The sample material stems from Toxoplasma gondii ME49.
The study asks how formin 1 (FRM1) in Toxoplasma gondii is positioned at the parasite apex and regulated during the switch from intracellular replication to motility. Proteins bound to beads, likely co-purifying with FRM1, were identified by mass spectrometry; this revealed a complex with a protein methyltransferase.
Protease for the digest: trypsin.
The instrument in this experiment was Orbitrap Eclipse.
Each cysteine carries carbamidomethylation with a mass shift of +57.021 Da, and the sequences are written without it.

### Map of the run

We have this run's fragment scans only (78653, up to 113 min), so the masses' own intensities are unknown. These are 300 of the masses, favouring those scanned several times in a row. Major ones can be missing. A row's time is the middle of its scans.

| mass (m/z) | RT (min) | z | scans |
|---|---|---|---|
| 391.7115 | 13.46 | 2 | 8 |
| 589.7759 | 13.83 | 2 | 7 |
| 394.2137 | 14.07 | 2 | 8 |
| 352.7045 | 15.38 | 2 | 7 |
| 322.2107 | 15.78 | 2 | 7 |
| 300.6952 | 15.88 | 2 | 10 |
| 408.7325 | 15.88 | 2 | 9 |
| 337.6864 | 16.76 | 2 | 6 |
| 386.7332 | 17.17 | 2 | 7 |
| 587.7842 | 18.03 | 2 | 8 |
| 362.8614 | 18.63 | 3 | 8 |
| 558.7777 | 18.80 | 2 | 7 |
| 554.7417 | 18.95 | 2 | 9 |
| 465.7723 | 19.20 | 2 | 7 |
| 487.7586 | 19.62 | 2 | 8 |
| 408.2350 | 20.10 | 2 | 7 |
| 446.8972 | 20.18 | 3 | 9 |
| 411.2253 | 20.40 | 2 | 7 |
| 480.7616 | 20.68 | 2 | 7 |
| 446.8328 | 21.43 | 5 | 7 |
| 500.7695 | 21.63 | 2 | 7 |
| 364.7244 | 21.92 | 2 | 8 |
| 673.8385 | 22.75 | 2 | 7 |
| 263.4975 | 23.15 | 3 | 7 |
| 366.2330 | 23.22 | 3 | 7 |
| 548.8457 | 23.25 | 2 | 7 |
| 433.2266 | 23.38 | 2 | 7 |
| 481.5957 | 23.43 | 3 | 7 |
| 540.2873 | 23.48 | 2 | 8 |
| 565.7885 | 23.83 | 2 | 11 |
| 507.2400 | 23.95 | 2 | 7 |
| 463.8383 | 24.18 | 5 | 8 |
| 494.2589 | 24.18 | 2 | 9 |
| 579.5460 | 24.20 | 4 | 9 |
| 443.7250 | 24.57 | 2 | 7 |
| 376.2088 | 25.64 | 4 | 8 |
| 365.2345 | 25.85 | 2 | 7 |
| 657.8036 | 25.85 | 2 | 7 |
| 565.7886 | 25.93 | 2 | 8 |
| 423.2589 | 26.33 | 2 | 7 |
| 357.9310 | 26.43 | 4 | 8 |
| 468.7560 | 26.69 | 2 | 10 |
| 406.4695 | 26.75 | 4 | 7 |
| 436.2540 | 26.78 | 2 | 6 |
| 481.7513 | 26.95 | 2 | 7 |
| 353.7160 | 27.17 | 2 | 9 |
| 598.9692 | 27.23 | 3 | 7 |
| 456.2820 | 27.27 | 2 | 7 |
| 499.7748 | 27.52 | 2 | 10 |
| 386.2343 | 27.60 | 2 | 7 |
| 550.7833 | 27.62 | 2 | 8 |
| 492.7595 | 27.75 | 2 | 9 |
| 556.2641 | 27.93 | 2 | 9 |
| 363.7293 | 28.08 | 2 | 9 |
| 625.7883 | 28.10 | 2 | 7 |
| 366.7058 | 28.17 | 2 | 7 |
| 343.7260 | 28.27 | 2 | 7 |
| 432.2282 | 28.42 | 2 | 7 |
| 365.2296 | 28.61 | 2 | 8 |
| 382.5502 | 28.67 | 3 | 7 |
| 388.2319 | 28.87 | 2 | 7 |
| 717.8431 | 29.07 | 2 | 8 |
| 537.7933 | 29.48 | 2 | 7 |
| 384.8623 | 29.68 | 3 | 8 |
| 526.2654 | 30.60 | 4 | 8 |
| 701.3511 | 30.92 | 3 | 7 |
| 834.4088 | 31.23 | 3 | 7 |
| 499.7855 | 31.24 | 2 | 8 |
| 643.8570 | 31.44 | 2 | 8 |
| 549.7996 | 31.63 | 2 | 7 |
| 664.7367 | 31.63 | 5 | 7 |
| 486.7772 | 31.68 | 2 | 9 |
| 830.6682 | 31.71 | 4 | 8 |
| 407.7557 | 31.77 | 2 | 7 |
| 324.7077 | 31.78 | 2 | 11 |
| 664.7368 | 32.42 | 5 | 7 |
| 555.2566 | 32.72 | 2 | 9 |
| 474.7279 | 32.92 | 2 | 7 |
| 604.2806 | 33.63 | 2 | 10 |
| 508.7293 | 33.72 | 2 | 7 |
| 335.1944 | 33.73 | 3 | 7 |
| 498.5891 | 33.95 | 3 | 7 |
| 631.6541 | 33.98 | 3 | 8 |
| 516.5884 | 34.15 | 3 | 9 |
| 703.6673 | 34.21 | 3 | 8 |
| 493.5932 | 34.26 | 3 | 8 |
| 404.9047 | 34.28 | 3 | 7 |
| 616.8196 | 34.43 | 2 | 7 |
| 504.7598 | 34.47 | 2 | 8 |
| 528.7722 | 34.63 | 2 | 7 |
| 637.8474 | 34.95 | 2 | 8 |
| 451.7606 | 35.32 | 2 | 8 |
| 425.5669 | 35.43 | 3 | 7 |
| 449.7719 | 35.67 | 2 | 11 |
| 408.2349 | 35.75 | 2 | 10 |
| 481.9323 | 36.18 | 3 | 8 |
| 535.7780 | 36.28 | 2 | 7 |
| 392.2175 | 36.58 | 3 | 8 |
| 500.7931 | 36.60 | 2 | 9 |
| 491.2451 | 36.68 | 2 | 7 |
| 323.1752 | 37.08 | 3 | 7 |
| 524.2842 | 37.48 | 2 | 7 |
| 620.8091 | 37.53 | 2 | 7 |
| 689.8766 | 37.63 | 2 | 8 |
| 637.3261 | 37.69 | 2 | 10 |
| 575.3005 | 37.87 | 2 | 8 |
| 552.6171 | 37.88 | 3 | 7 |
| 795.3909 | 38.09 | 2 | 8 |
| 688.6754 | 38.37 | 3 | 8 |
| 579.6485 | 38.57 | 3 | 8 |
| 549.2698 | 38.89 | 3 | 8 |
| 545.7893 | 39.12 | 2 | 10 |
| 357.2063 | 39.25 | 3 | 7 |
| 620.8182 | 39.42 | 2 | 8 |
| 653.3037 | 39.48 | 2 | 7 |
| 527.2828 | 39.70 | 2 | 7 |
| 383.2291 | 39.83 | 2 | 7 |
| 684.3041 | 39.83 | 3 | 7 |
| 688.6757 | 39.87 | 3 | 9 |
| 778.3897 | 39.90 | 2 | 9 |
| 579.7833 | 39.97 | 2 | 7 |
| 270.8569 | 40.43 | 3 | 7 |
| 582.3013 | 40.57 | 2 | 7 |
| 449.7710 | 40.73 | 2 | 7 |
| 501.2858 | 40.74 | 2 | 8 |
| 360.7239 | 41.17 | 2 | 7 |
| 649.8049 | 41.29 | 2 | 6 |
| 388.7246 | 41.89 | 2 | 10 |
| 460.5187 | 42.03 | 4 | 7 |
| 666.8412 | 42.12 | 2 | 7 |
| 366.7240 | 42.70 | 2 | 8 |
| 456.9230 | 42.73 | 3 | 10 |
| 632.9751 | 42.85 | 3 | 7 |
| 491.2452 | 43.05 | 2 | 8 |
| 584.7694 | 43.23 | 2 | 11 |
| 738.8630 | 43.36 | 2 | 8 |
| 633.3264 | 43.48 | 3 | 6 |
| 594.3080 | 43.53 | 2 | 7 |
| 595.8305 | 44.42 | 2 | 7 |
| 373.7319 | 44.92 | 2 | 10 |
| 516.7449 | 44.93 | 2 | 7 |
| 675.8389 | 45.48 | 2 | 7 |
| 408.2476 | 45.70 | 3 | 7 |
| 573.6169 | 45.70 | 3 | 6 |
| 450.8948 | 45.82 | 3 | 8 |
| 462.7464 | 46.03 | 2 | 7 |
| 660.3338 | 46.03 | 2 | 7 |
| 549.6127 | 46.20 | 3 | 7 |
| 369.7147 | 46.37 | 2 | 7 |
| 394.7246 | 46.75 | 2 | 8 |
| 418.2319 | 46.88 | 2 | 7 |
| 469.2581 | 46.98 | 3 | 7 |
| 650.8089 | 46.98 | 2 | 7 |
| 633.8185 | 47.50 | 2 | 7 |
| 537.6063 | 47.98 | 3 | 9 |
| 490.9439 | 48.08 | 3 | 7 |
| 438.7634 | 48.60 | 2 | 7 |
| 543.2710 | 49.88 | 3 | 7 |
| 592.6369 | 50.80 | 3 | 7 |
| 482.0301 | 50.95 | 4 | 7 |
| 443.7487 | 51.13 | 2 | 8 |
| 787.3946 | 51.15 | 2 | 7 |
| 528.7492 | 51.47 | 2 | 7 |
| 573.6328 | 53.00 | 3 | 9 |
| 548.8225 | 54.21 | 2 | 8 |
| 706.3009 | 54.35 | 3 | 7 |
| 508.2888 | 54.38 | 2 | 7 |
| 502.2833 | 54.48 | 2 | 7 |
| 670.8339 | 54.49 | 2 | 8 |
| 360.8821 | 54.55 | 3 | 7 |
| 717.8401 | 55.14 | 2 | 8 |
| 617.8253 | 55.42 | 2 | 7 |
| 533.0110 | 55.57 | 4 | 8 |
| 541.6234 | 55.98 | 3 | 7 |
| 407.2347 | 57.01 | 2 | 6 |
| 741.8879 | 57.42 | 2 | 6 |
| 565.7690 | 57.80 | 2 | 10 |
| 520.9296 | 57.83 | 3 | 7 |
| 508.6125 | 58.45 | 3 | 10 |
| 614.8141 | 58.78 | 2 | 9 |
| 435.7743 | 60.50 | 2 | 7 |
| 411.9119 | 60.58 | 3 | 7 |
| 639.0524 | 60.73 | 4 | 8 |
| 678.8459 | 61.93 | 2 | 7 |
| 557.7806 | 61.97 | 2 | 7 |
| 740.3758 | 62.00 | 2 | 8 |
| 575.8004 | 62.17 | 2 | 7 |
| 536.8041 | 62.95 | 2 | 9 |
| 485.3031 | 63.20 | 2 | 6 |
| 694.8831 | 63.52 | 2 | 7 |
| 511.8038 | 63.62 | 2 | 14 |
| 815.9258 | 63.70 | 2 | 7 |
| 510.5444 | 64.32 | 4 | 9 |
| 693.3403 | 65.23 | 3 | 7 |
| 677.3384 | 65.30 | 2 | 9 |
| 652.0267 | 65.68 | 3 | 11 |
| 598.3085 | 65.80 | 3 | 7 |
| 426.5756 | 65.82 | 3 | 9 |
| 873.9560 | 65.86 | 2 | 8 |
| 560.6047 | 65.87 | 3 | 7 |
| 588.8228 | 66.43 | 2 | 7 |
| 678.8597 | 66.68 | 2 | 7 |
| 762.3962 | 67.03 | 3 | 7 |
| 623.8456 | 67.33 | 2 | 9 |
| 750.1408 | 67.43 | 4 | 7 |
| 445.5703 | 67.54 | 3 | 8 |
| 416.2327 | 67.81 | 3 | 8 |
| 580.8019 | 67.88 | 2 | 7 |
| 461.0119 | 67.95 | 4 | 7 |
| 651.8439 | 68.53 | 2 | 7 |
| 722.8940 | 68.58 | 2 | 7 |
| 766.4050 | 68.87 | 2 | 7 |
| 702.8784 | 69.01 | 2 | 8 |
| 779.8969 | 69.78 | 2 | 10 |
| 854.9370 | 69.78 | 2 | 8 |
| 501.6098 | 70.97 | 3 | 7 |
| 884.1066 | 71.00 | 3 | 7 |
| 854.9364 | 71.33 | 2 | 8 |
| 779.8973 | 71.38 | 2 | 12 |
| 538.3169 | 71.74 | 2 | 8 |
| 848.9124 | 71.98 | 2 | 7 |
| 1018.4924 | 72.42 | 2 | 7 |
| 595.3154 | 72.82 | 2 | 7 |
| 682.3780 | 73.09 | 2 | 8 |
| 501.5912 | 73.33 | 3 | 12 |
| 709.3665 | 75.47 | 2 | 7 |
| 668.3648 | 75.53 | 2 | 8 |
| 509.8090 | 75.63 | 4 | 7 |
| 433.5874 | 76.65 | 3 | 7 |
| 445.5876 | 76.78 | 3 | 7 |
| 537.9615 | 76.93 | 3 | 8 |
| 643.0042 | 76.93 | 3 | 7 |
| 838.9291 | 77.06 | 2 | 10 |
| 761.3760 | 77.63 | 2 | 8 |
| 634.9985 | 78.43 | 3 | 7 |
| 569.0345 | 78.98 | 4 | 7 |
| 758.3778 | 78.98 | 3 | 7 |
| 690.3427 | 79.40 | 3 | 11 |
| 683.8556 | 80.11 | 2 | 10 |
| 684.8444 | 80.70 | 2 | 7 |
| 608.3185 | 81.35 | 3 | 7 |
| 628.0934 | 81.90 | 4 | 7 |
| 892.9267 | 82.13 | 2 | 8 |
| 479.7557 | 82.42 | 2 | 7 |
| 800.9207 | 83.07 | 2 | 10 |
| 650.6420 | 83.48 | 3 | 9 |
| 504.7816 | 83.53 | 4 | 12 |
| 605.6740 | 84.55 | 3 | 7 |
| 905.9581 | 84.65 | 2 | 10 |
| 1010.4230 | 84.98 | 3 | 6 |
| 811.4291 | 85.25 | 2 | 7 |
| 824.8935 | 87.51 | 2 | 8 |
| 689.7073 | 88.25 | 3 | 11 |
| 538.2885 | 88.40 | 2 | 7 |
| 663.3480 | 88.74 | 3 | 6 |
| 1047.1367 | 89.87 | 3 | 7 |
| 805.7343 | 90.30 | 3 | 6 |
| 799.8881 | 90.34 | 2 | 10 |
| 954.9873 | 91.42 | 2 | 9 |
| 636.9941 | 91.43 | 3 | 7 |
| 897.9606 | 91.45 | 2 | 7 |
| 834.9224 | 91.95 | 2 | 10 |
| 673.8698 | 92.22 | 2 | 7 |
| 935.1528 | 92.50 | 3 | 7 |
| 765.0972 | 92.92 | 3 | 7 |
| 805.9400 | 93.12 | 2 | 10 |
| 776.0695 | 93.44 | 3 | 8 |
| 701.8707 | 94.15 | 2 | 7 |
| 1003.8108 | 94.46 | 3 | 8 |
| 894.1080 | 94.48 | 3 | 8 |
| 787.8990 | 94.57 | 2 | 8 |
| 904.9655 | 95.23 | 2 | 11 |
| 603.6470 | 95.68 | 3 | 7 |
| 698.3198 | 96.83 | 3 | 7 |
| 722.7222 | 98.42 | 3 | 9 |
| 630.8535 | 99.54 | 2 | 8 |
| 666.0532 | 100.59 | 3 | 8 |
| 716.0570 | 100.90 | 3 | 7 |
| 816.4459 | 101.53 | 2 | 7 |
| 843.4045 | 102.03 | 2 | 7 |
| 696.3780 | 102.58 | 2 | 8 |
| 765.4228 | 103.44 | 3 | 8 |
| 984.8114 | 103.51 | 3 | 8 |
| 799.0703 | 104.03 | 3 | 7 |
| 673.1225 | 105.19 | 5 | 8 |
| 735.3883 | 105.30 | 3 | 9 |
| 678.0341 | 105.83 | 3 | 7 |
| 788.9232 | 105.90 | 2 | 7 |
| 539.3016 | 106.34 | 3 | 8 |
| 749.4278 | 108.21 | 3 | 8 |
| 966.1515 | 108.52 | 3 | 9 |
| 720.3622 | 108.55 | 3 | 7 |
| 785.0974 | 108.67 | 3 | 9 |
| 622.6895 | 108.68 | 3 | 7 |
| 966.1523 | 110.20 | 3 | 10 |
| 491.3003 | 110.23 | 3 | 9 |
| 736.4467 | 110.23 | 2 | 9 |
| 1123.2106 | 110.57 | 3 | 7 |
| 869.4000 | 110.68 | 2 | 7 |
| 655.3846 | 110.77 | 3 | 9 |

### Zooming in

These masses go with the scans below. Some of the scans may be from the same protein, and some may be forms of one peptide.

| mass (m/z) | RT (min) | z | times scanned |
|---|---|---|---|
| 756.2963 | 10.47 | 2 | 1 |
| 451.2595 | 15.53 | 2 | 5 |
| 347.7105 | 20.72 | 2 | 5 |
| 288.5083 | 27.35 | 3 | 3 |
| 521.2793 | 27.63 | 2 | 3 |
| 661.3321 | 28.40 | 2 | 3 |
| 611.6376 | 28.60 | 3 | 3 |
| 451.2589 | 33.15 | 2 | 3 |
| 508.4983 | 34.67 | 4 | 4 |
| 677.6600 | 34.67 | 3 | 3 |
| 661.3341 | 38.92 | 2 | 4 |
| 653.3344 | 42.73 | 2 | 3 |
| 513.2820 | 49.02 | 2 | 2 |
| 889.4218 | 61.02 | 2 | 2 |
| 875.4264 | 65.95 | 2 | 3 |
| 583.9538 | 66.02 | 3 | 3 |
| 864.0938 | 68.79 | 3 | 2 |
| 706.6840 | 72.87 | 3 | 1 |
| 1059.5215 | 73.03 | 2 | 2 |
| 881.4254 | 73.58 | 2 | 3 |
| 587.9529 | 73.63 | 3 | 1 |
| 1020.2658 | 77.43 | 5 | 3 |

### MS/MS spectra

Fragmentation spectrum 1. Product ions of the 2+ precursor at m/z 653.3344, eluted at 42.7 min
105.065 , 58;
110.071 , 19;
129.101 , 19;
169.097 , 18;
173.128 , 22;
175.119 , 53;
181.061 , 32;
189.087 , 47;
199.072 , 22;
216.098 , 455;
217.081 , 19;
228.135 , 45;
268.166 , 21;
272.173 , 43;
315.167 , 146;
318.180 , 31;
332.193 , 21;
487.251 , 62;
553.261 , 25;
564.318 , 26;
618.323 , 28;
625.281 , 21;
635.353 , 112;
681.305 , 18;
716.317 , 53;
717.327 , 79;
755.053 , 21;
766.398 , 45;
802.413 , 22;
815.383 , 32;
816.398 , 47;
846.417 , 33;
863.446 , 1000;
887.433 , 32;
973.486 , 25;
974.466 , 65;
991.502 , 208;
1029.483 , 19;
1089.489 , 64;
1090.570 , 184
Rank 1: SQVQPMPYTVR
Probability: 99%
From: Uncharacterized protein (TGME49_272520, S8F506)
Fragment matches:
* 175.119 = y1
* 199.072 = b2-NH3
* 216.098 = b2
* 228.135 = int(QV)
* 315.167 = b3
* 318.180 = y5 2+
* 487.251 = y8-H2O 2+
* 618.323 = y5-NH3
* 635.353 = y5
* 766.398 = y6
* 846.417 = y7-NH3
* 863.446 = y7
* 973.486 = y8-H2O
* 991.502 = y8
* 1090.570 = y9

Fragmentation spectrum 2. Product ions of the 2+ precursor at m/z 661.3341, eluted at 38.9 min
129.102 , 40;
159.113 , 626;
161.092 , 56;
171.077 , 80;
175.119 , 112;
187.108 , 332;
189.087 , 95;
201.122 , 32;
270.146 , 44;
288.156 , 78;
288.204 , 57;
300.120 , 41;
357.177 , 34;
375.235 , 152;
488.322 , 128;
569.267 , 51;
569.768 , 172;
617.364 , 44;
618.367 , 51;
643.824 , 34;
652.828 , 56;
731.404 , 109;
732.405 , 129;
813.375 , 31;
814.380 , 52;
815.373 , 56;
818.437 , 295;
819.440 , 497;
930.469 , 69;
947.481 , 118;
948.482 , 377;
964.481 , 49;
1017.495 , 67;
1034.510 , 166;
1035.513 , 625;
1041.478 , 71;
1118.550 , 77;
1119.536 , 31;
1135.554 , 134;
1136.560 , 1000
Rank 1: SVTSESNELSIR
Probability: 99%
From: Uncharacterized protein (TGME49_272520, S8F506)
Fragment matches:
* 159.113 = a2
* 161.092 = int(TS-CO)
* 171.077 = int(TS-H2O)
* 175.119 = y1
* 187.108 = b2
* 189.087 = int(TS)
* 201.122 = int(VT)
* 270.146 = b3-H2O
* 288.156 = b3
* 288.204 = y2
* 357.177 = b4-H2O
* 375.235 = y3
* 488.322 = y4
* 617.364 = y5
* 652.828 = precursor-NH3 2+
* 731.404 = y6
* 818.437 = y7
* 947.481 = y8
* 1017.495 = y9-NH3
* 1034.510 = y9
* 1135.554 = y10

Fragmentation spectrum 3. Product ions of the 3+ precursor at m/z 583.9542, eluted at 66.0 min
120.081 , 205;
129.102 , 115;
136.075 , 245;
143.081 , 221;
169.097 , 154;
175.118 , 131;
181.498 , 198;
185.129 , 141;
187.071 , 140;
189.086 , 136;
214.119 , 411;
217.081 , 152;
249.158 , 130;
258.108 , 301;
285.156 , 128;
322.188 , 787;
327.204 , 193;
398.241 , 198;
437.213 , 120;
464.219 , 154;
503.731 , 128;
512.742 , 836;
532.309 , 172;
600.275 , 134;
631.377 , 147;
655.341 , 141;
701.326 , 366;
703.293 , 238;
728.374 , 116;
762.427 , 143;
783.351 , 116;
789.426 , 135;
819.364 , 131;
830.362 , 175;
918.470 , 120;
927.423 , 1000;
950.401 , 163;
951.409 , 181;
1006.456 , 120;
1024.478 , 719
Rank 1: AAALAAGEAPPETYDFR
Probability: 99%
From: K Homology domain-containing protein (TGRH88_030080, A0A7J6K9D9)
Fragment matches:
* 120.081 = imm(F)
* 136.075 = imm(Y)
* 143.081 = b2
* 169.097 = int(AP)
* 175.118 = y1
* 185.129 = int(AL)
* 187.071 = int(GE)
* 214.119 = b3
* 258.108 = int(AGE)
* 322.188 = y2
* 327.204 = b4
* 398.241 = b5
* 437.213 = y3
* 464.219 = y7 2+
* 503.731 = y8-H2O 2+
* 512.742 = y8 2+
* 600.275 = y4
* 655.341 = b8
* 701.326 = y5
* 703.293 = int(PPETYD)
* 830.362 = y6
* 927.423 = y7
* 1006.456 = y8-H2O
* 1024.478 = y8
Apparently also in the isolation window: FRIPSSTEAMVITNGK, 3+, precursor 584.31. Ions: y5 532.309, y6 631.377, b7 789.426, b8 918.470

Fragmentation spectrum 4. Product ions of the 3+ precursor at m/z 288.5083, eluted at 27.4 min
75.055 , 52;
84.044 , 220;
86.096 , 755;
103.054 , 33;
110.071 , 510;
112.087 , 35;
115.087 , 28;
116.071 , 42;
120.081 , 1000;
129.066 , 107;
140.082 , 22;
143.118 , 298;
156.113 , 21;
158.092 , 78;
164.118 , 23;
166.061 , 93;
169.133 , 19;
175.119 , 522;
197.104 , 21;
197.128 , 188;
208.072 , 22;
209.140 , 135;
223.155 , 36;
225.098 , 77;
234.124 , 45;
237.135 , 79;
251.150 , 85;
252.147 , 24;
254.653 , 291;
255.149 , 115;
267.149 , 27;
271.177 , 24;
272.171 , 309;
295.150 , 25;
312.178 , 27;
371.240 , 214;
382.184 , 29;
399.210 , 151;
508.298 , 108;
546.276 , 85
Rank 1: EIIHVPR
Probability: 99%
From: Uncharacterized protein (TGME49_272520, S8F506)
Fragment matches:
* 84.044 = imm(E-H2O)
* 86.096 = imm(L/I)
* 110.071 = imm(H)
* 112.087 = imm(R-NH3)
* 158.092 = y1-NH3
* 169.133 = int(VP-CO)
* 175.119 = y1
* 197.128 = int(VP)
* 209.140 = int(HV-CO)
* 223.155 = int(IH-CO)
* 237.135 = int(HV)
* 251.150 = int(IH)
* 254.653 = y4 2+
* 272.171 = y2
* 371.240 = y3
* 508.298 = y4

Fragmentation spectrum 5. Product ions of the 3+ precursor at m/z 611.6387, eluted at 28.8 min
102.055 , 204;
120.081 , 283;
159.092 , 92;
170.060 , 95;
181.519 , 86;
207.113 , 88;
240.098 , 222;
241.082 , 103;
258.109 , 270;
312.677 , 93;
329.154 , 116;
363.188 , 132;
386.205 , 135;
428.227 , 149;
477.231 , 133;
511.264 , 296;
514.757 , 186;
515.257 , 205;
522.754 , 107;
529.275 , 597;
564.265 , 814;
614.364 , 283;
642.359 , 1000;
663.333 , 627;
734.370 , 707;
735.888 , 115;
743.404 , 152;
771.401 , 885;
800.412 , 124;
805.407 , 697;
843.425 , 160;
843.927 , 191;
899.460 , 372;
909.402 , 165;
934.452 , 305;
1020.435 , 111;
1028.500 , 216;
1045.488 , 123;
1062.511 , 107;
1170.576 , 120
Rank 1: RGDVTIEQEAAVSNSEK
Probability: 99%
From: Uncharacterized protein (TGME49_272520, S8F506)
Fragment matches:
* 102.055 = imm(E)
* 240.098 = int(EQ-H2O)
* 258.109 = int(EQ)
* 312.677 = b6-H2O 2+
* 329.154 = b3
* 363.188 = y3
* 386.205 = b7 2+
* 428.227 = b4
* 477.231 = y4
* 511.264 = b5-H2O
* 514.757 = b9 2+
* 515.257 = b9 2+ M+1
* 522.754 = y10-H2O 2+
* 529.275 = b5
* 564.265 = y5
* 614.364 = a6
* 642.359 = b6
* 663.333 = y6
* 734.370 = y7
* 743.404 = a7
* 771.401 = b7
* 805.407 = y8
* 899.460 = b8
* 934.452 = y9
* 1028.500 = b9
* 1045.488 = y10-NH3
* 1062.511 = y10
* 1170.576 = b11

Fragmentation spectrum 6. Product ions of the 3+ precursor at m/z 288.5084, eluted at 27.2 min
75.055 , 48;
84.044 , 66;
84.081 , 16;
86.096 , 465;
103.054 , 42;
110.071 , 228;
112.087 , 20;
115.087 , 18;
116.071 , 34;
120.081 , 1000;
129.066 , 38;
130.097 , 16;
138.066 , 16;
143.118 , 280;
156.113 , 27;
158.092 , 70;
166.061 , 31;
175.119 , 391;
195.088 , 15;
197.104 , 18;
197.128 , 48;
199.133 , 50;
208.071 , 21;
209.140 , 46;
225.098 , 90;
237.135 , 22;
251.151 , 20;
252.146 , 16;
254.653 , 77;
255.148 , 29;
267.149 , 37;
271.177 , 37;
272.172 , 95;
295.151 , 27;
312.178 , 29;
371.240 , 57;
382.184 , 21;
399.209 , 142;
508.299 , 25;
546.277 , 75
The same precursor as scan 4 and at about the same time. Recurring here: that scan's y1, y2, y3, y4 and y4 2+.
Rank 1: EIIHVPR
Probability: 98%
From: Uncharacterized protein (TGME49_272520, S8F506)
Fragment matches:
* 84.044 = imm(E-H2O)
* 86.096 = imm(L/I)
* 110.071 = imm(H)
* 112.087 = imm(R-NH3)
* 158.092 = y1-NH3
* 175.119 = y1
* 254.653 = y4 2+
* 255.148 = y2-NH3
* 272.172 = y2
* 371.240 = y3
* 508.299 = y4

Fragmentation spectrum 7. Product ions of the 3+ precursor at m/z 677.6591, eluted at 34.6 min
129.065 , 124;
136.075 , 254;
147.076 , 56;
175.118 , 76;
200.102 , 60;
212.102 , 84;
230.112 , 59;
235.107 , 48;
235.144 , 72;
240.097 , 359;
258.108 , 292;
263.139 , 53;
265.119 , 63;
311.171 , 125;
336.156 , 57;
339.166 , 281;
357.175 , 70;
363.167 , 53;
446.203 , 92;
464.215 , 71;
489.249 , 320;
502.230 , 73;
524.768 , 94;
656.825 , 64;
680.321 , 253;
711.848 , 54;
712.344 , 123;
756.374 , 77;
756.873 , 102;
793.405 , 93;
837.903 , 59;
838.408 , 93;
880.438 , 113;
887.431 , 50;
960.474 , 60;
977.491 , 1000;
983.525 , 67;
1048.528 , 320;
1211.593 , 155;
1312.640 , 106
Rank 1: EQVYAQTYAPSLGSSHHR
Probability: 99%
From: Uncharacterized protein (TGME49_272520, S8F506)
Fragment matches:
* 136.075 = imm(Y)
* 175.118 = y1
* 200.102 = int(AQ)
* 230.112 = a2
* 235.107 = int(YA)
* 235.144 = int(VY-CO)
* 240.097 = b2-H2O
* 258.108 = b2
* 263.139 = int(VY)
* 265.119 = int(TY)
* 336.156 = int(TYA)
* 339.166 = b3-H2O
* 357.175 = b3
* 363.167 = int(YAQ)
* 464.215 = int(YAQT)
* 489.249 = y9 2+
* 502.230 = b4-H2O
* 524.768 = y10 2+
* 656.825 = y12 2+
* 680.321 = y6
* 711.848 = y13-H2O 2+
* 712.344 = y13-NH3 2+
* 756.374 = y14 2+
* 756.873 = y14 2+ M+1
* 793.405 = y7
* 837.903 = y15 2+
* 838.408 = y15 2+ M+1
* 880.438 = y8
* 887.431 = y16 2+
* 977.491 = y9
* 1048.528 = y10
* 1211.593 = y11
* 1312.640 = y12

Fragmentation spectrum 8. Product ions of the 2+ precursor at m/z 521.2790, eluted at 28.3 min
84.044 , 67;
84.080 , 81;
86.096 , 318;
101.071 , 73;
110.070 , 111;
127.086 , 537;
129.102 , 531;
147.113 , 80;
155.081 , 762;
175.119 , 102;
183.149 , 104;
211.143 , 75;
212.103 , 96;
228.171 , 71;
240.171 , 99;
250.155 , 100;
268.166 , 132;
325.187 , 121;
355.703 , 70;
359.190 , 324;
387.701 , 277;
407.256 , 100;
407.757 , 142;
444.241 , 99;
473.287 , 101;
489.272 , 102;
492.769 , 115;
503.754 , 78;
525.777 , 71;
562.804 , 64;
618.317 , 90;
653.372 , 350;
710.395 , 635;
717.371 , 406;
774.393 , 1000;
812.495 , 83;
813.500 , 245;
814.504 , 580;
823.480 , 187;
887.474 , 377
Rank 1: GPLGPM[Oxidation]GQIR
Probability: 99%
From: K Homology domain-containing protein (TGRH88_030080, A0A7J6K9D9)
Fragment matches:
* 84.044 = imm(Q-NH3)
* 86.096 = imm(L/I)
* 101.071 = imm(Q)
* 127.086 = a2
* 155.081 = b2
* 175.119 = y1
* 183.149 = int(PL-CO)
* 211.143 = int(PL)
* 240.171 = a3
* 250.155 = b3-H2O
* 268.166 = b3
* 325.187 = b4
* 355.703 = y7-CH4SO 2+
* 359.190 = y6 2+
* 387.701 = y7 2+
* 444.241 = y8 2+
* 473.287 = y4
* 492.769 = y9 2+
* 653.372 = y6-CH4SO
* 710.395 = y7-CH4SO
* 717.371 = y6
* 774.393 = y7
* 823.480 = y8-CH4SO
* 887.474 = y8

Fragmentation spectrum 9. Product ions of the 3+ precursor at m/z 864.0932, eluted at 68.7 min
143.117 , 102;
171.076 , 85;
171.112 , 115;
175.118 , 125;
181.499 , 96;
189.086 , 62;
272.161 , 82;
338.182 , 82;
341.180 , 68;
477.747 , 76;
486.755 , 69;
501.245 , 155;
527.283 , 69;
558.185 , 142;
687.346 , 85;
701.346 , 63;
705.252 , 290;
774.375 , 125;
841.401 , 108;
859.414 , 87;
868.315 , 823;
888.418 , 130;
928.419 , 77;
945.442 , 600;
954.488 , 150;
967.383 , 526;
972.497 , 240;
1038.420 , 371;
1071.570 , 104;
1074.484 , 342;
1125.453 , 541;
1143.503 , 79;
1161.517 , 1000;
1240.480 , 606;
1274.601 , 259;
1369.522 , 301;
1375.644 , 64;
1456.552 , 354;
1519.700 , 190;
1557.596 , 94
Rank 1: EQSKVEASLVGSTLSEGNSSVYYR
Probability: 99%
From: Uncharacterized protein (TGME49_272520, S8F506)
Fragment matches:
* 171.076 = int(ST-H2O)
* 175.118 = y1
* 189.086 = int(ST)
* 272.161 = int(ASL)
* 338.182 = y2
* 477.747 = b9-H2O 2+
* 486.755 = b9 2+
* 501.245 = y3
* 527.283 = b10-H2O 2+
* 687.346 = y5
* 701.346 = b6
* 774.375 = y6
* 841.401 = b8-H2O
* 859.414 = b8
* 888.418 = y7
* 928.419 = y8-NH3
* 945.442 = y8
* 954.488 = b9-H2O
* 972.497 = b9
* 1071.570 = b10
* 1074.484 = y9
* 1143.503 = y10-H2O
* 1161.517 = y10
* 1274.601 = y11
* 1375.644 = y12
* 1519.700 = y14

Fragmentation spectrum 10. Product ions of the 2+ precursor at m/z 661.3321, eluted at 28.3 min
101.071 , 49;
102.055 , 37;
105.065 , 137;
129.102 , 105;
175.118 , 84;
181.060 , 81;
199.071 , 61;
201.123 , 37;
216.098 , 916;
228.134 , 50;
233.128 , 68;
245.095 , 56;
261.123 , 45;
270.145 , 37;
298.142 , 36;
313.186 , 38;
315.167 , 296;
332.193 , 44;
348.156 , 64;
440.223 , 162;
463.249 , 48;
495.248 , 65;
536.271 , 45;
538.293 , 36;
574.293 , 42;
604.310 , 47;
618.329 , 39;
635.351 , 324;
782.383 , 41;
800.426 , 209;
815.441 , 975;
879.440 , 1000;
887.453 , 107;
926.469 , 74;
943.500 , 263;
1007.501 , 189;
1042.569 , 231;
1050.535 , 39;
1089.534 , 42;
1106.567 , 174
Against scan 1, the neutral mass is about 16.00 Da heavier. The peaks in common include scan 1's b2, b3, y1 and y5. Shifted by that mass: scan 1's y6 to 782.383, y7 to 879.440, y8 to 1007.501, y9 to 1106.567.
Rank 1: SQVQPM[Oxidation]PYTVR
Probability: 99%
From: Uncharacterized protein (TGME49_272520, S8F506)
Fragment matches:
* 101.071 = imm(Q)
* 175.118 = y1
* 199.071 = b2-NH3
* 201.123 = int(TV)
* 216.098 = b2
* 228.134 = int(QV)
* 233.128 = int(PY-CO)
* 245.095 = int(PM[Oxidation])
* 261.123 = int(PY)
* 298.142 = b3-NH3
* 315.167 = b3
* 440.223 = y7 2+
* 495.248 = y8-H2O 2+
* 538.293 = y4
* 618.329 = y5-NH3
* 635.351 = y5
* 782.383 = y6
* 815.441 = y7-CH4SO
* 879.440 = y7
* 943.500 = y8-CH4SO
* 1007.501 = y8
* 1042.569 = y9-CH4SO
* 1089.534 = y9-NH3
* 1106.567 = y9

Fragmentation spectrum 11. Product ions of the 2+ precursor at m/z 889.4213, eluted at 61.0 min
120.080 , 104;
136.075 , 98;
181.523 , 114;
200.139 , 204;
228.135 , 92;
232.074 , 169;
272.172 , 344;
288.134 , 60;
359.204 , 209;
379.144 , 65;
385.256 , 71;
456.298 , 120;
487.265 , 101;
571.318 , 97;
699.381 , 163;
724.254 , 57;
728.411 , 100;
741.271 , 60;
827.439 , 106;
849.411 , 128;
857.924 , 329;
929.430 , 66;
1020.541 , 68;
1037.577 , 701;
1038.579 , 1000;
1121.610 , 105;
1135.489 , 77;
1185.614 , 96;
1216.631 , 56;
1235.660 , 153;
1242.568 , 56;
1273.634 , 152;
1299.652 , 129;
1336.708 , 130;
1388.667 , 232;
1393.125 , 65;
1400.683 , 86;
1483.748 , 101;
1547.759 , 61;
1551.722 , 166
Rank 1: ACFTNM[Oxidation]PLQQDALPR
Probability: 99%
From: Uncharacterized protein (TGME49_272520, S8F506)
Fragment matches:
* 120.080 = imm(F)
* 232.074 = b2
* 272.172 = y2
* 379.144 = b3
* 385.256 = y3
* 456.298 = y4
* 571.318 = y5
* 699.381 = y6
* 741.271 = b6
* 827.439 = y7
* 1020.541 = y9-NH3
* 1037.577 = y9
Apparently also in the isolation window: NIYDGCNTLQIQPSR, 2+, precursor 889.93. Ions: b2 228.135, y3 359.204, y4 487.265, y6 728.411, y11 1273.634, y12 1388.667, y13 1551.722

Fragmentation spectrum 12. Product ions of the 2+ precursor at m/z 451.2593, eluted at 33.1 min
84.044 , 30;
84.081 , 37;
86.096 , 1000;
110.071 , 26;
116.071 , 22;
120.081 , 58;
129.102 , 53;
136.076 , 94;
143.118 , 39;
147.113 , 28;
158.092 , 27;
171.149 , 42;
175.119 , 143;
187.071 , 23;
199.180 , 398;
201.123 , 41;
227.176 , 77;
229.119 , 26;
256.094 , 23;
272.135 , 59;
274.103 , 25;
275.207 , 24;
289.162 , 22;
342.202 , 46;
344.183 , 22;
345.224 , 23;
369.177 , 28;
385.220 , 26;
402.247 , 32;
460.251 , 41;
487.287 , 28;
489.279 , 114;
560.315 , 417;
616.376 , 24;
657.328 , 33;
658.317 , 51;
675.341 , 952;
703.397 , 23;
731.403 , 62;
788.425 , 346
Rank 1: ILDASLNR
Probability: 99%
From: K Homology domain-containing protein (TGRH88_030080, A0A7J6K9D9)
Fragment matches:
* 86.096 = imm(L/I)
* 158.092 = y1-NH3
* 175.119 = y1
* 187.071 = int(DA)
* 199.180 = a2
* 201.123 = int(SL)
* 227.176 = b2
* 229.119 = int(LD)
* 256.094 = int(DAS-H2O)
* 272.135 = y2-NH3
* 274.103 = int(DAS)
* 289.162 = y2
* 342.202 = b3
* 385.220 = y3-NH3
* 402.247 = y3
* 489.279 = y4
* 560.315 = y5
* 657.328 = y6-H2O
* 658.317 = y6-NH3
* 675.341 = y6
* 788.425 = y7

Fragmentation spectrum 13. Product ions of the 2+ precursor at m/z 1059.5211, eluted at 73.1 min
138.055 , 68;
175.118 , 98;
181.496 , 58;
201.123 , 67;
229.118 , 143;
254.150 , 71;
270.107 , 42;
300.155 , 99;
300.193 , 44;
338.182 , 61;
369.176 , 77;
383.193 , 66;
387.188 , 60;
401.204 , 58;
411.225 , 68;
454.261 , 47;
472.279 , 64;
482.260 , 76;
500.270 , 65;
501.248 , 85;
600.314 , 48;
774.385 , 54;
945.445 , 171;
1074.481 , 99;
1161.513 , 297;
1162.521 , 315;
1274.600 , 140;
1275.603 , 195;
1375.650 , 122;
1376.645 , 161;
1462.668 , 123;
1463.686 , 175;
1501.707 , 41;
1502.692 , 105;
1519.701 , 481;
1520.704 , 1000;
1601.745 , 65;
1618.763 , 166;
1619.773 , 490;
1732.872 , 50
Compared with scan 9, the neutral mass is about 472.23 Da lighter. Recurring here: scan 9's y3, y6, y8, y9, y10, y11, y12 and y14. Moved by the same mass: that scan's b6 to 229.118 (b2 here), b8 to 387.188 (b4 here), b9 to 500.270 (b5 here).
Rank 1: VEASLVGSTLSEGNSSVYYR
Probability: 99%
From: Uncharacterized protein (TGME49_272520, S8F506)
Fragment matches:
* 175.118 = y1
* 201.123 = a2
* 229.118 = b2
* 300.155 = b3
* 300.193 = int(SLV)
* 338.182 = y2
* 369.176 = b4-H2O
* 387.188 = b4
* 401.204 = int(EASL)
* 472.279 = a5
* 482.260 = b5-H2O
* 500.270 = b5
* 501.248 = y3
* 600.314 = y4
* 774.385 = y6
* 945.445 = y8
* 1074.481 = y9
* 1161.513 = y10
* 1162.521 = y10 M+1
* 1274.600 = y11
* 1275.603 = y11 M+1
* 1375.650 = y12
* 1376.645 = y12 M+1
* 1462.668 = y13
* 1501.707 = b16-NH3
* 1502.692 = y14-NH3
* 1519.701 = y14
* 1601.745 = y15-NH3
* 1618.763 = y15

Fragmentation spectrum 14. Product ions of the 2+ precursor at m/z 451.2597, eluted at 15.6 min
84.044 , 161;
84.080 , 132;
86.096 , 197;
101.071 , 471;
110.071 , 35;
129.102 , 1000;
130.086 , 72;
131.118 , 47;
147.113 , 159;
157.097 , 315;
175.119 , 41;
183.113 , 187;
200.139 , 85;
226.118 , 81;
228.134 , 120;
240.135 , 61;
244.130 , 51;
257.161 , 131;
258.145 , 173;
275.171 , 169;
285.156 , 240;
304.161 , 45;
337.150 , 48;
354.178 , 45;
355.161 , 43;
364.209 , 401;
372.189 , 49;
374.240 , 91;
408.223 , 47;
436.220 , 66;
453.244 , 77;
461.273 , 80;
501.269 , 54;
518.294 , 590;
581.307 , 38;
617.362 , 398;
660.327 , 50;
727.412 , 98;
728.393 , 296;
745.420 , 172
Rank 1: GVQVGSVQK
Probability: 99%
From: Uncharacterized protein (TGME49_272520, S8F506)
Fragment matches:
* 84.044 = imm(Q-NH3)
* 84.080 = imm(K-NH3)
* 101.071 = imm(Q)
* 129.102 = a2
* 130.086 = y1-NH3
* 147.113 = y1
* 157.097 = b2
* 200.139 = int(VQ-CO)
* 226.118 = int(VGS-H2O)
* 228.134 = int(VQ)
* 244.130 = int(VGS)
* 257.161 = a3
* 258.145 = y2-NH3
* 275.171 = y2
* 285.156 = b3
* 364.209 = y7-H2O 2+
* 372.189 = int(QVGS)
* 374.240 = y3
* 461.273 = y4
* 501.269 = y5-NH3
* 518.294 = y5
* 617.362 = y6
* 727.412 = y7-H2O
* 728.393 = y7-NH3
* 745.420 = y7

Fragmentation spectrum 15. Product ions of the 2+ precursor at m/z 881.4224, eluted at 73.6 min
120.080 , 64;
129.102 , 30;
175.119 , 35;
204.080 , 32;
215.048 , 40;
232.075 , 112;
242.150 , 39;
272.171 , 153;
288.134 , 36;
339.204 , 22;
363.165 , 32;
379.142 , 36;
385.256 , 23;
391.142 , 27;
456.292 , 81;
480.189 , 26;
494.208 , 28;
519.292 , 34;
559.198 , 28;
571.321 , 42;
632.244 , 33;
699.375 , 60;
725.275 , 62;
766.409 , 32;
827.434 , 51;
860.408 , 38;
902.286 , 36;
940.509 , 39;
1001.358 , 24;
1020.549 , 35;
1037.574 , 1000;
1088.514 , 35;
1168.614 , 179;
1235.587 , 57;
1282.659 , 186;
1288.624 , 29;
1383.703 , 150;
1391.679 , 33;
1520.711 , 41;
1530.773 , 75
Against scan 11, this peptide measures about 16.00 Da lighter. The peaks in common include that scan's b3, y2, y3, y4, y5, y6, y7 and y9. Moved by the same mass: that scan's b6 to 725.275.
Rank 1: ACFTNMPLQQDALPR
Probability: 99%
From: Uncharacterized protein (TGME49_272520, S8F506)
Fragment matches:
* 120.080 = imm(F)
* 175.119 = y1
* 204.080 = a2
* 232.075 = b2
* 242.150 = int(LQ)
* 272.171 = y2
* 339.204 = int(PLQ)
* 363.165 = int(FTN)
* 379.142 = b3
* 385.256 = y3
* 456.292 = y4
* 480.189 = b4
* 494.208 = int(FTNM)
* 519.292 = y9 2+
* 571.321 = y5
* 699.375 = y6
* 725.275 = b6
* 827.434 = y7
* 940.509 = y8
* 1020.549 = y9-NH3
* 1037.574 = y9
* 1168.614 = y10
* 1282.659 = y11
* 1383.703 = y12
* 1530.773 = y13

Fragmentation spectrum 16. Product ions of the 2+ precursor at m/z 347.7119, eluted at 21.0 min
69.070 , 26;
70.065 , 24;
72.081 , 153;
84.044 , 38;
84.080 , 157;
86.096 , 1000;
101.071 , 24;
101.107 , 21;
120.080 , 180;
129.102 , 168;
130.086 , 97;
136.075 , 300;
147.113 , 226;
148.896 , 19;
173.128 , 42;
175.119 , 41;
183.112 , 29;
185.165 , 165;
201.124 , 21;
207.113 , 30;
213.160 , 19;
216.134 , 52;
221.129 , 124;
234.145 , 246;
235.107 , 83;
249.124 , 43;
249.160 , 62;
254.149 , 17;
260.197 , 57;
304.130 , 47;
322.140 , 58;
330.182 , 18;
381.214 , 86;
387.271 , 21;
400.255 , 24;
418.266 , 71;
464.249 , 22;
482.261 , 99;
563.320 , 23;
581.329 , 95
Rank 1: unknown

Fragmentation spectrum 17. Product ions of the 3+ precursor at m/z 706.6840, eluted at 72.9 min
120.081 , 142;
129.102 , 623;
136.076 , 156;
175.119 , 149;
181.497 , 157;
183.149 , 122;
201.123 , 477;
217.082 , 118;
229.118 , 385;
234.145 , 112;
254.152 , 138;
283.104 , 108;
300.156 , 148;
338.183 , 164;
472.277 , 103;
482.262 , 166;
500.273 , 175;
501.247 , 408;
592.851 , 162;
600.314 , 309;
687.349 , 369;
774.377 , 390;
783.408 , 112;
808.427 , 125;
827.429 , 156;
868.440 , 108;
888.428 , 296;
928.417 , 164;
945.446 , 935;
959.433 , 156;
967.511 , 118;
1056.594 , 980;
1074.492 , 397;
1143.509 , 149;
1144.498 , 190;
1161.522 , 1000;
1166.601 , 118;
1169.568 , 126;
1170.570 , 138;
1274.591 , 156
Same neutral mass as scan 13, at another charge and at about the same time. Recurring here: that scan's y2, y3, y4, y6, y8, y9, y10 and y11.
Rank 1: VEASLVGSTLSEGNSSVYYR
Probability: 99%
From: Uncharacterized protein (TGME49_272520, S8F506)
Fragment matches:
* 136.076 = imm(Y)
* 175.119 = y1
* 201.123 = a2
* 217.082 = int(SE)
* 229.118 = b2
* 300.156 = b3
* 338.183 = y2
* 472.277 = a5
* 482.262 = b5-H2O
* 500.273 = b5
* 501.247 = y3
* 600.314 = y4
* 687.349 = y5
* 774.377 = y6
* 888.428 = y7
* 928.417 = y8-NH3
* 945.446 = y8
* 1074.492 = y9
* 1143.509 = y10-H2O
* 1144.498 = y10-NH3
* 1161.522 = y10
* 1274.591 = y11

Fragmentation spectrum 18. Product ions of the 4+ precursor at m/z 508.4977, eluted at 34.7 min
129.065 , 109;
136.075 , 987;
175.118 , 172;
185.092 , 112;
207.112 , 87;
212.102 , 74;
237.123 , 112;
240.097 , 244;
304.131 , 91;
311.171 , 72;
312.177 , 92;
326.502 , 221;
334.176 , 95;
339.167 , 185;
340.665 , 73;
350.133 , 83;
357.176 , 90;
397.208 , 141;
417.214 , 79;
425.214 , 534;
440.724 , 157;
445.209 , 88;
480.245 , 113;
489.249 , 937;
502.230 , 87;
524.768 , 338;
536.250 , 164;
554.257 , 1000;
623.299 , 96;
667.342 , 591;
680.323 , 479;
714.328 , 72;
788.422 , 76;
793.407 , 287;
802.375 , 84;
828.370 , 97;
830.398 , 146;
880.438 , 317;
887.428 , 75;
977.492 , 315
Same neutral mass as scan 7, in a different charge state and at about the same time. The peaks in common include scan 7's b3, y1, y6, y7, y8, y9, y9 2+ and y10 2+.
Rank 1: EQVYAQTYAPSLGSSHHR
Probability: 99%
From: Uncharacterized protein (TGME49_272520, S8F506)
Fragment matches:
* 136.075 = imm(Y)
* 175.118 = y1
* 185.092 = int(PS)
* 240.097 = b2-H2O
* 312.177 = y2
* 326.502 = y9 3+
* 334.176 = int(VYA)
* 339.167 = b3-H2O
* 340.665 = y6 2+
* 357.176 = b3
* 397.208 = y7 2+
* 440.724 = y8 2+
* 480.245 = y9-H2O 2+
* 489.249 = y9 2+
* 502.230 = b4-H2O
* 524.768 = y10 2+
* 623.299 = y5
* 680.323 = y6
* 793.407 = y7
* 802.375 = b7-H2O
* 880.438 = y8
* 977.492 = y9

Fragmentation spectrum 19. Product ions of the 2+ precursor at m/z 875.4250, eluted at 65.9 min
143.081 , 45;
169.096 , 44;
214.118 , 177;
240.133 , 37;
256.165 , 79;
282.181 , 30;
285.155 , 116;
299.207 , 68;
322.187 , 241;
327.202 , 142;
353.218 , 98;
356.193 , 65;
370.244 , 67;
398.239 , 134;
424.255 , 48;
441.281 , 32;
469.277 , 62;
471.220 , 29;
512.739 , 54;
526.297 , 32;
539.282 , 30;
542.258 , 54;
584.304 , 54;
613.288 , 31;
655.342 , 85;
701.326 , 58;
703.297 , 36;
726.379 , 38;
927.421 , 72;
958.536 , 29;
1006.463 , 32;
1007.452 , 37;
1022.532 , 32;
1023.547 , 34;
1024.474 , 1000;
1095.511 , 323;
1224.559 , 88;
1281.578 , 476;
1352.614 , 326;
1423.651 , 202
The same neutral mass as scan 3, in a different charge state and at about the same time. Shared peaks include that scan's b4, b5, b8, y2, y5, y7, y8 and y8 2+.
Rank 1: AAALAAGEAPPETYDFR
Probability: 99%
From: K Homology domain-containing protein (TGRH88_030080, A0A7J6K9D9)
Fragment matches:
* 143.081 = b2
* 169.096 = int(AP)
* 214.118 = b3
* 256.165 = int(AAL)
* 299.207 = a4
* 322.187 = y2
* 327.202 = b4
* 370.244 = a5
* 398.239 = b5
* 441.281 = a6
* 469.277 = b6
* 512.739 = y8 2+
* 526.297 = b7
* 655.342 = b8
* 701.326 = y5
* 703.297 = int(PPETYD)
* 726.379 = b9
* 927.421 = y7
* 1006.463 = y8-H2O
* 1007.452 = y8-NH3
* 1024.474 = y8
* 1095.511 = y9
* 1224.559 = y10
* 1281.578 = y11
* 1352.614 = y12
* 1423.651 = y13

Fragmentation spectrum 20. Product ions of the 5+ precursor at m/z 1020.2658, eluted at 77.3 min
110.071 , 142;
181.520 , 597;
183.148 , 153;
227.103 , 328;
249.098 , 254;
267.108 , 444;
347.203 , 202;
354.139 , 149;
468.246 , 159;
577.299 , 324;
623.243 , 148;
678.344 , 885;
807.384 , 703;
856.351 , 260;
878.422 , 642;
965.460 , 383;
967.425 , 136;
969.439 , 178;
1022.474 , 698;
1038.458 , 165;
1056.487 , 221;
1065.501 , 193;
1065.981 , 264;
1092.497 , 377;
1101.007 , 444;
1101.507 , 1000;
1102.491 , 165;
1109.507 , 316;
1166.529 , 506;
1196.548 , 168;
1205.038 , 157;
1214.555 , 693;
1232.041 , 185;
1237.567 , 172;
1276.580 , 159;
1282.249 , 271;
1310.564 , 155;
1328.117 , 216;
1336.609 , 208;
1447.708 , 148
Rank 1: no confident match

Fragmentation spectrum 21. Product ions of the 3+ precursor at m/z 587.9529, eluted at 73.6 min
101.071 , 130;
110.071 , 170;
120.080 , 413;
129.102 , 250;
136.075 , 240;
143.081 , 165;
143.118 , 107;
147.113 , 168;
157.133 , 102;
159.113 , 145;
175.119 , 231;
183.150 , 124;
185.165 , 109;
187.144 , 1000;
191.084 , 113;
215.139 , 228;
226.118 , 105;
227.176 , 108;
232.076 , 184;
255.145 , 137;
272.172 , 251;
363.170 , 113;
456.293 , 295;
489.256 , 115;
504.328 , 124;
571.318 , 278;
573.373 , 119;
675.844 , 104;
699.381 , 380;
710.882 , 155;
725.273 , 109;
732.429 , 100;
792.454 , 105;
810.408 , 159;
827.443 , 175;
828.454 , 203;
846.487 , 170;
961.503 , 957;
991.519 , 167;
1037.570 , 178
The same neutral mass as scan 15, at another charge and at about the same time. Recurring here: that scan's b6, y1, y2, y4, y5, y6, y7 and y9.
Rank 1: ACFTNMPLQQDALPR
Probability: 99%
From: Uncharacterized protein (TGME49_272520, S8F506)
Fragment matches:
* 101.071 = imm(Q)
* 120.080 = imm(F)
* 175.119 = y1
* 232.076 = b2
* 255.145 = y2-NH3
* 272.172 = y2
* 456.293 = y4
* 571.318 = y5
* 699.381 = y6
* 725.273 = b6
* 810.408 = y7-NH3
* 827.443 = y7
* 1037.570 = y9

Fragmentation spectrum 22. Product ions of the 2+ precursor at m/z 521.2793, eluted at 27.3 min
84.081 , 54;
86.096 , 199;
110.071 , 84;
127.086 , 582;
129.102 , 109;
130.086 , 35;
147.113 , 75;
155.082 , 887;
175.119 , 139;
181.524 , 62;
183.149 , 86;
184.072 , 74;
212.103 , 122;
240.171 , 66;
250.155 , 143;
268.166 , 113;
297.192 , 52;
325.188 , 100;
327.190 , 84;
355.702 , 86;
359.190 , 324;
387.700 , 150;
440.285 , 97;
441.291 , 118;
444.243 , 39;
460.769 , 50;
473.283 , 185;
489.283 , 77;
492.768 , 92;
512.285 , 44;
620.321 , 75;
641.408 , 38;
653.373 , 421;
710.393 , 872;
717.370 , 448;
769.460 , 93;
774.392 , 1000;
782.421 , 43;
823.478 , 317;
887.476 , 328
The same precursor as scan 8. Shared peaks include that scan's y4, y6, y6 2+, y7, y7 2+, y8, y8 2+ and y9 2+.
Rank 1: GPLGPM[Oxidation]GQIR
Probability: 99%
From: K Homology domain-containing protein (TGRH88_030080, A0A7J6K9D9)
Fragment matches:
* 86.096 = imm(L/I)
* 127.086 = a2
* 155.082 = b2
* 175.119 = y1
* 240.171 = a3
* 250.155 = b3-H2O
* 268.166 = b3
* 297.192 = a4
* 325.188 = b4
* 327.190 = y6-CH4SO 2+
* 355.702 = y7-CH4SO 2+
* 359.190 = y6 2+
* 387.700 = y7 2+
* 444.243 = y8 2+
* 460.769 = y9-CH4SO 2+
* 473.283 = y4
* 489.283 = precursor-CH4SO 2+
* 492.768 = y9 2+
* 620.321 = y5
* 653.373 = y6-CH4SO
* 710.393 = y7-CH4SO
* 717.370 = y6
* 774.392 = y7
* 823.478 = y8-CH4SO
* 887.476 = y8

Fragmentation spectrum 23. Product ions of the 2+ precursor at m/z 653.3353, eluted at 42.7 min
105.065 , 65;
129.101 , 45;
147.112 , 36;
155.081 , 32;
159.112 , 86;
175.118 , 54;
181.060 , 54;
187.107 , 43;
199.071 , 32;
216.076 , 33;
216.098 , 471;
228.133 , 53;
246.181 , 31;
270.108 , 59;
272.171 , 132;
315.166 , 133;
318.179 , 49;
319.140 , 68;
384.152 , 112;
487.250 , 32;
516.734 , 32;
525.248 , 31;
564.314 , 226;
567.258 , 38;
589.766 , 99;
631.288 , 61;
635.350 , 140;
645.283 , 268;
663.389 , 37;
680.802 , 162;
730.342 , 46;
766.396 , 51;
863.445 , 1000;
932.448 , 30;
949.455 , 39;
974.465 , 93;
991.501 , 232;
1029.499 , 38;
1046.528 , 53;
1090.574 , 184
The same precursor as scan 1 and at about the same time. The peaks in common include that scan's b3, y1, y5, y5 2+, y6, y7, y8 and y9.
Rank 1: SQVQPMPYTVR
Probability: 99%
From: Uncharacterized protein (TGME49_272520, S8F506)
Fragment matches:
* 175.118 = y1
* 199.071 = b2-NH3
* 216.098 = b2
* 228.133 = int(QV)
* 315.166 = b3
* 318.179 = y5 2+
* 487.250 = y8-H2O 2+
* 635.350 = y5
* 766.396 = y6
* 863.445 = y7
* 991.501 = y8
* 1090.574 = y9

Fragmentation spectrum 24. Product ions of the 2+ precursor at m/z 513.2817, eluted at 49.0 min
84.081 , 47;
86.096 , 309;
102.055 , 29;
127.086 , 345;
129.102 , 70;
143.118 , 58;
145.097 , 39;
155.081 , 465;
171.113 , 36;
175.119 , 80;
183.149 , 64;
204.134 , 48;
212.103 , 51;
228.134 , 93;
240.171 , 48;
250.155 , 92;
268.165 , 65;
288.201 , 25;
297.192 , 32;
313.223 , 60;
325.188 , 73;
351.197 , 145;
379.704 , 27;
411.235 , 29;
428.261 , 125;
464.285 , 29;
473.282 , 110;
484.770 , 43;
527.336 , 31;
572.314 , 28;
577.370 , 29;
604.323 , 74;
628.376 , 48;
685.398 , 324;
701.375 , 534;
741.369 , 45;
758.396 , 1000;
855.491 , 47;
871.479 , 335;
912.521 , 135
Against scan 8, this peptide measures about 15.99 Da lighter. Recurring here: scan 8's b2, b3, b4, y1 and y4. Moved by the same mass, divided by the ion's charge: that scan's y6 to 701.375, y7 to 758.396, y7 2+ to 379.704, y8 to 871.479, y9 2+ to 484.770.
Rank 1: GPLGPMGQIR
Probability: 99%
From: K Homology domain-containing protein (TGRH88_030080, A0A7J6K9D9)
Fragment matches:
* 86.096 = imm(L/I)
* 127.086 = a2
* 143.118 = int(LG-CO)
* 155.081 = b2
* 171.113 = int(LG)
* 175.119 = y1
* 240.171 = a3
* 250.155 = b3-H2O
* 268.165 = b3
* 288.201 = y2
* 297.192 = a4
* 325.188 = b4
* 379.704 = y7 2+
* 473.282 = y4
* 484.770 = y9 2+
* 604.323 = y5
* 701.375 = y6
* 741.369 = y7-NH3
* 758.396 = y7
* 871.479 = y8

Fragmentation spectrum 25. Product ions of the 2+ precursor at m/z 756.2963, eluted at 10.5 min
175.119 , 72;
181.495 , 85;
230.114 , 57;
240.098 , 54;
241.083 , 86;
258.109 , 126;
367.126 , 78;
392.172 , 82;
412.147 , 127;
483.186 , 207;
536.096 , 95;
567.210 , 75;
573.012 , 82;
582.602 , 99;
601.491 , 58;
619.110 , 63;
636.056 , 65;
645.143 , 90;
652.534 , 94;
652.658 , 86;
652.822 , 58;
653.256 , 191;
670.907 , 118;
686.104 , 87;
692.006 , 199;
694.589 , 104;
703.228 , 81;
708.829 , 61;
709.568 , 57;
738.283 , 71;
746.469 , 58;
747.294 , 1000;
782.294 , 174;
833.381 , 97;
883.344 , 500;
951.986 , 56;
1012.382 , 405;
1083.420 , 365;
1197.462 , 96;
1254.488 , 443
Rank 1: QEGNAETECTGCR
Probability: 99%
From: Uncharacterized protein (TGME49_272520, S8F506)
Fragment matches:
* 175.119 = y1
* 230.114 = a2
* 240.098 = b2-H2O
* 241.083 = b2-NH3
* 258.109 = b2
* 392.172 = y3
* 412.147 = b4-NH3
* 483.186 = b5-NH3
* 653.256 = y5
* 747.294 = precursor-H2O 2+
* 782.294 = y6
* 883.344 = y7
* 1012.382 = y8
* 1083.420 = y9
* 1197.462 = y10
* 1254.488 = y11

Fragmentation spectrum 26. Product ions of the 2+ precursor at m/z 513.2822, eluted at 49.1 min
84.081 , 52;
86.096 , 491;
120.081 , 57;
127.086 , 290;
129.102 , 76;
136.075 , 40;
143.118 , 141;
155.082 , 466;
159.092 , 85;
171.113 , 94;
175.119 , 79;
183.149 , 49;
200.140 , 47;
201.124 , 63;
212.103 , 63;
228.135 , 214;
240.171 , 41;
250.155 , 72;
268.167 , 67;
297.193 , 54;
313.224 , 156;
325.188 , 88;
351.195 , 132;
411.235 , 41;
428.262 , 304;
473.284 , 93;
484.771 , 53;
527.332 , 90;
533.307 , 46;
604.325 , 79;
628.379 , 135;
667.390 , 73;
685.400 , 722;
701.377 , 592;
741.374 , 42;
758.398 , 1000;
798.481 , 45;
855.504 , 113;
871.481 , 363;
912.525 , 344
The same precursor as scan 24 and at about the same time. Recurring here: that scan's b4, y1, y4, y5, y6, y7, y8 and y9 2+.
Rank 1: GPLGPMGQIR
Probability: 99%
From: K Homology domain-containing protein (TGRH88_030080, A0A7J6K9D9)
Fragment matches:
* 86.096 = imm(L/I)
* 127.086 = a2
* 143.118 = int(LG-CO)
* 155.082 = b2
* 171.113 = int(LG)
* 175.119 = y1
* 240.171 = a3
* 250.155 = b3-H2O
* 268.167 = b3
* 297.193 = a4
* 325.188 = b4
* 351.195 = y6 2+
* 473.284 = y4
* 484.771 = y9 2+
* 604.325 = y5
* 701.377 = y6
* 741.374 = y7-NH3
* 758.398 = y7
* 871.481 = y8

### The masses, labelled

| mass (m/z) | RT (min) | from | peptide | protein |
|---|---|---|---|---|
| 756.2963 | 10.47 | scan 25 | QEGNAETECTGCR | Uncharacterized protein (S8F506) |
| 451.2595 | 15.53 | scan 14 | GVQVGSVQK | Uncharacterized protein (S8F506) |
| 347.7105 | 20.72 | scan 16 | unassigned | - |
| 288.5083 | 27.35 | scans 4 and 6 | EIIHVPR | Uncharacterized protein (S8F506) |
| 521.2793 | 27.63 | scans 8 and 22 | GPLGPM[Oxidation]GQIR | K Homology domain-containing protein (A0A7J6K9D9) |
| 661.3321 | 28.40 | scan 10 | SQVQPM[Oxidation]PYTVR | Uncharacterized protein (S8F506) |
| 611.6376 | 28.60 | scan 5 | RGDVTIEQEAAVSNSEK | Uncharacterized protein (S8F506) |
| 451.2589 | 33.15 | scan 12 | ILDASLNR | K Homology domain-containing protein (A0A7J6K9D9) |
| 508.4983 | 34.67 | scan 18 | EQVYAQTYAPSLGSSHHR | Uncharacterized protein (S8F506) |
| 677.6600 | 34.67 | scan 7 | EQVYAQTYAPSLGSSHHR | Uncharacterized protein (S8F506) |
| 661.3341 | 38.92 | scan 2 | SVTSESNELSIR | Uncharacterized protein (S8F506) |
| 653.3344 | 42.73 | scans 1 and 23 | SQVQPMPYTVR | Uncharacterized protein (S8F506) |
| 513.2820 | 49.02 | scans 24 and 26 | GPLGPMGQIR | K Homology domain-containing protein (A0A7J6K9D9) |
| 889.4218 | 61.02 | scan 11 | ACFTNM[Oxidation]PLQQDALPR | Uncharacterized protein (S8F506) |
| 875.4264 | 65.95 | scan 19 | AAALAAGEAPPETYDFR | K Homology domain-containing protein (A0A7J6K9D9) |
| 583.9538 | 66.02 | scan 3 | AAALAAGEAPPETYDFR | K Homology domain-containing protein (A0A7J6K9D9) |
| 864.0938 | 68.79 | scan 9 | EQSKVEASLVGSTLSEGNSSVYYR | Uncharacterized protein (S8F506) |
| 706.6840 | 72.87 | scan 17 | VEASLVGSTLSEGNSSVYYR | Uncharacterized protein (S8F506) |
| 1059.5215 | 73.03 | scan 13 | VEASLVGSTLSEGNSSVYYR | Uncharacterized protein (S8F506) |
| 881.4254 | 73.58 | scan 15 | ACFTNMPLQQDALPR | Uncharacterized protein (S8F506) |
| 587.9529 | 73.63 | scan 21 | ACFTNMPLQQDALPR | Uncharacterized protein (S8F506) |
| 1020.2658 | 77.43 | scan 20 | unassigned | - |

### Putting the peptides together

- Scans 1, 2, 4, 5, 6, 7, 9, 10, 11, 13, 14, 15, 17, 18, 21, 23 and 25: 10 peptides of Uncharacterized protein (TGME49_272520, S8F506). These scans cover residues 41-52, 70-109, 141-151, 215-236, 265-281 and 319-342 of its 401 residues.
- Scans 3, 8, 12, 19, 22, 24 and 26: 3 peptides of K Homology domain-containing protein (TGRH88_030080, A0A7J6K9D9). These scans cover residues 1132-1158 and 1231-1238 of its 1275 residues.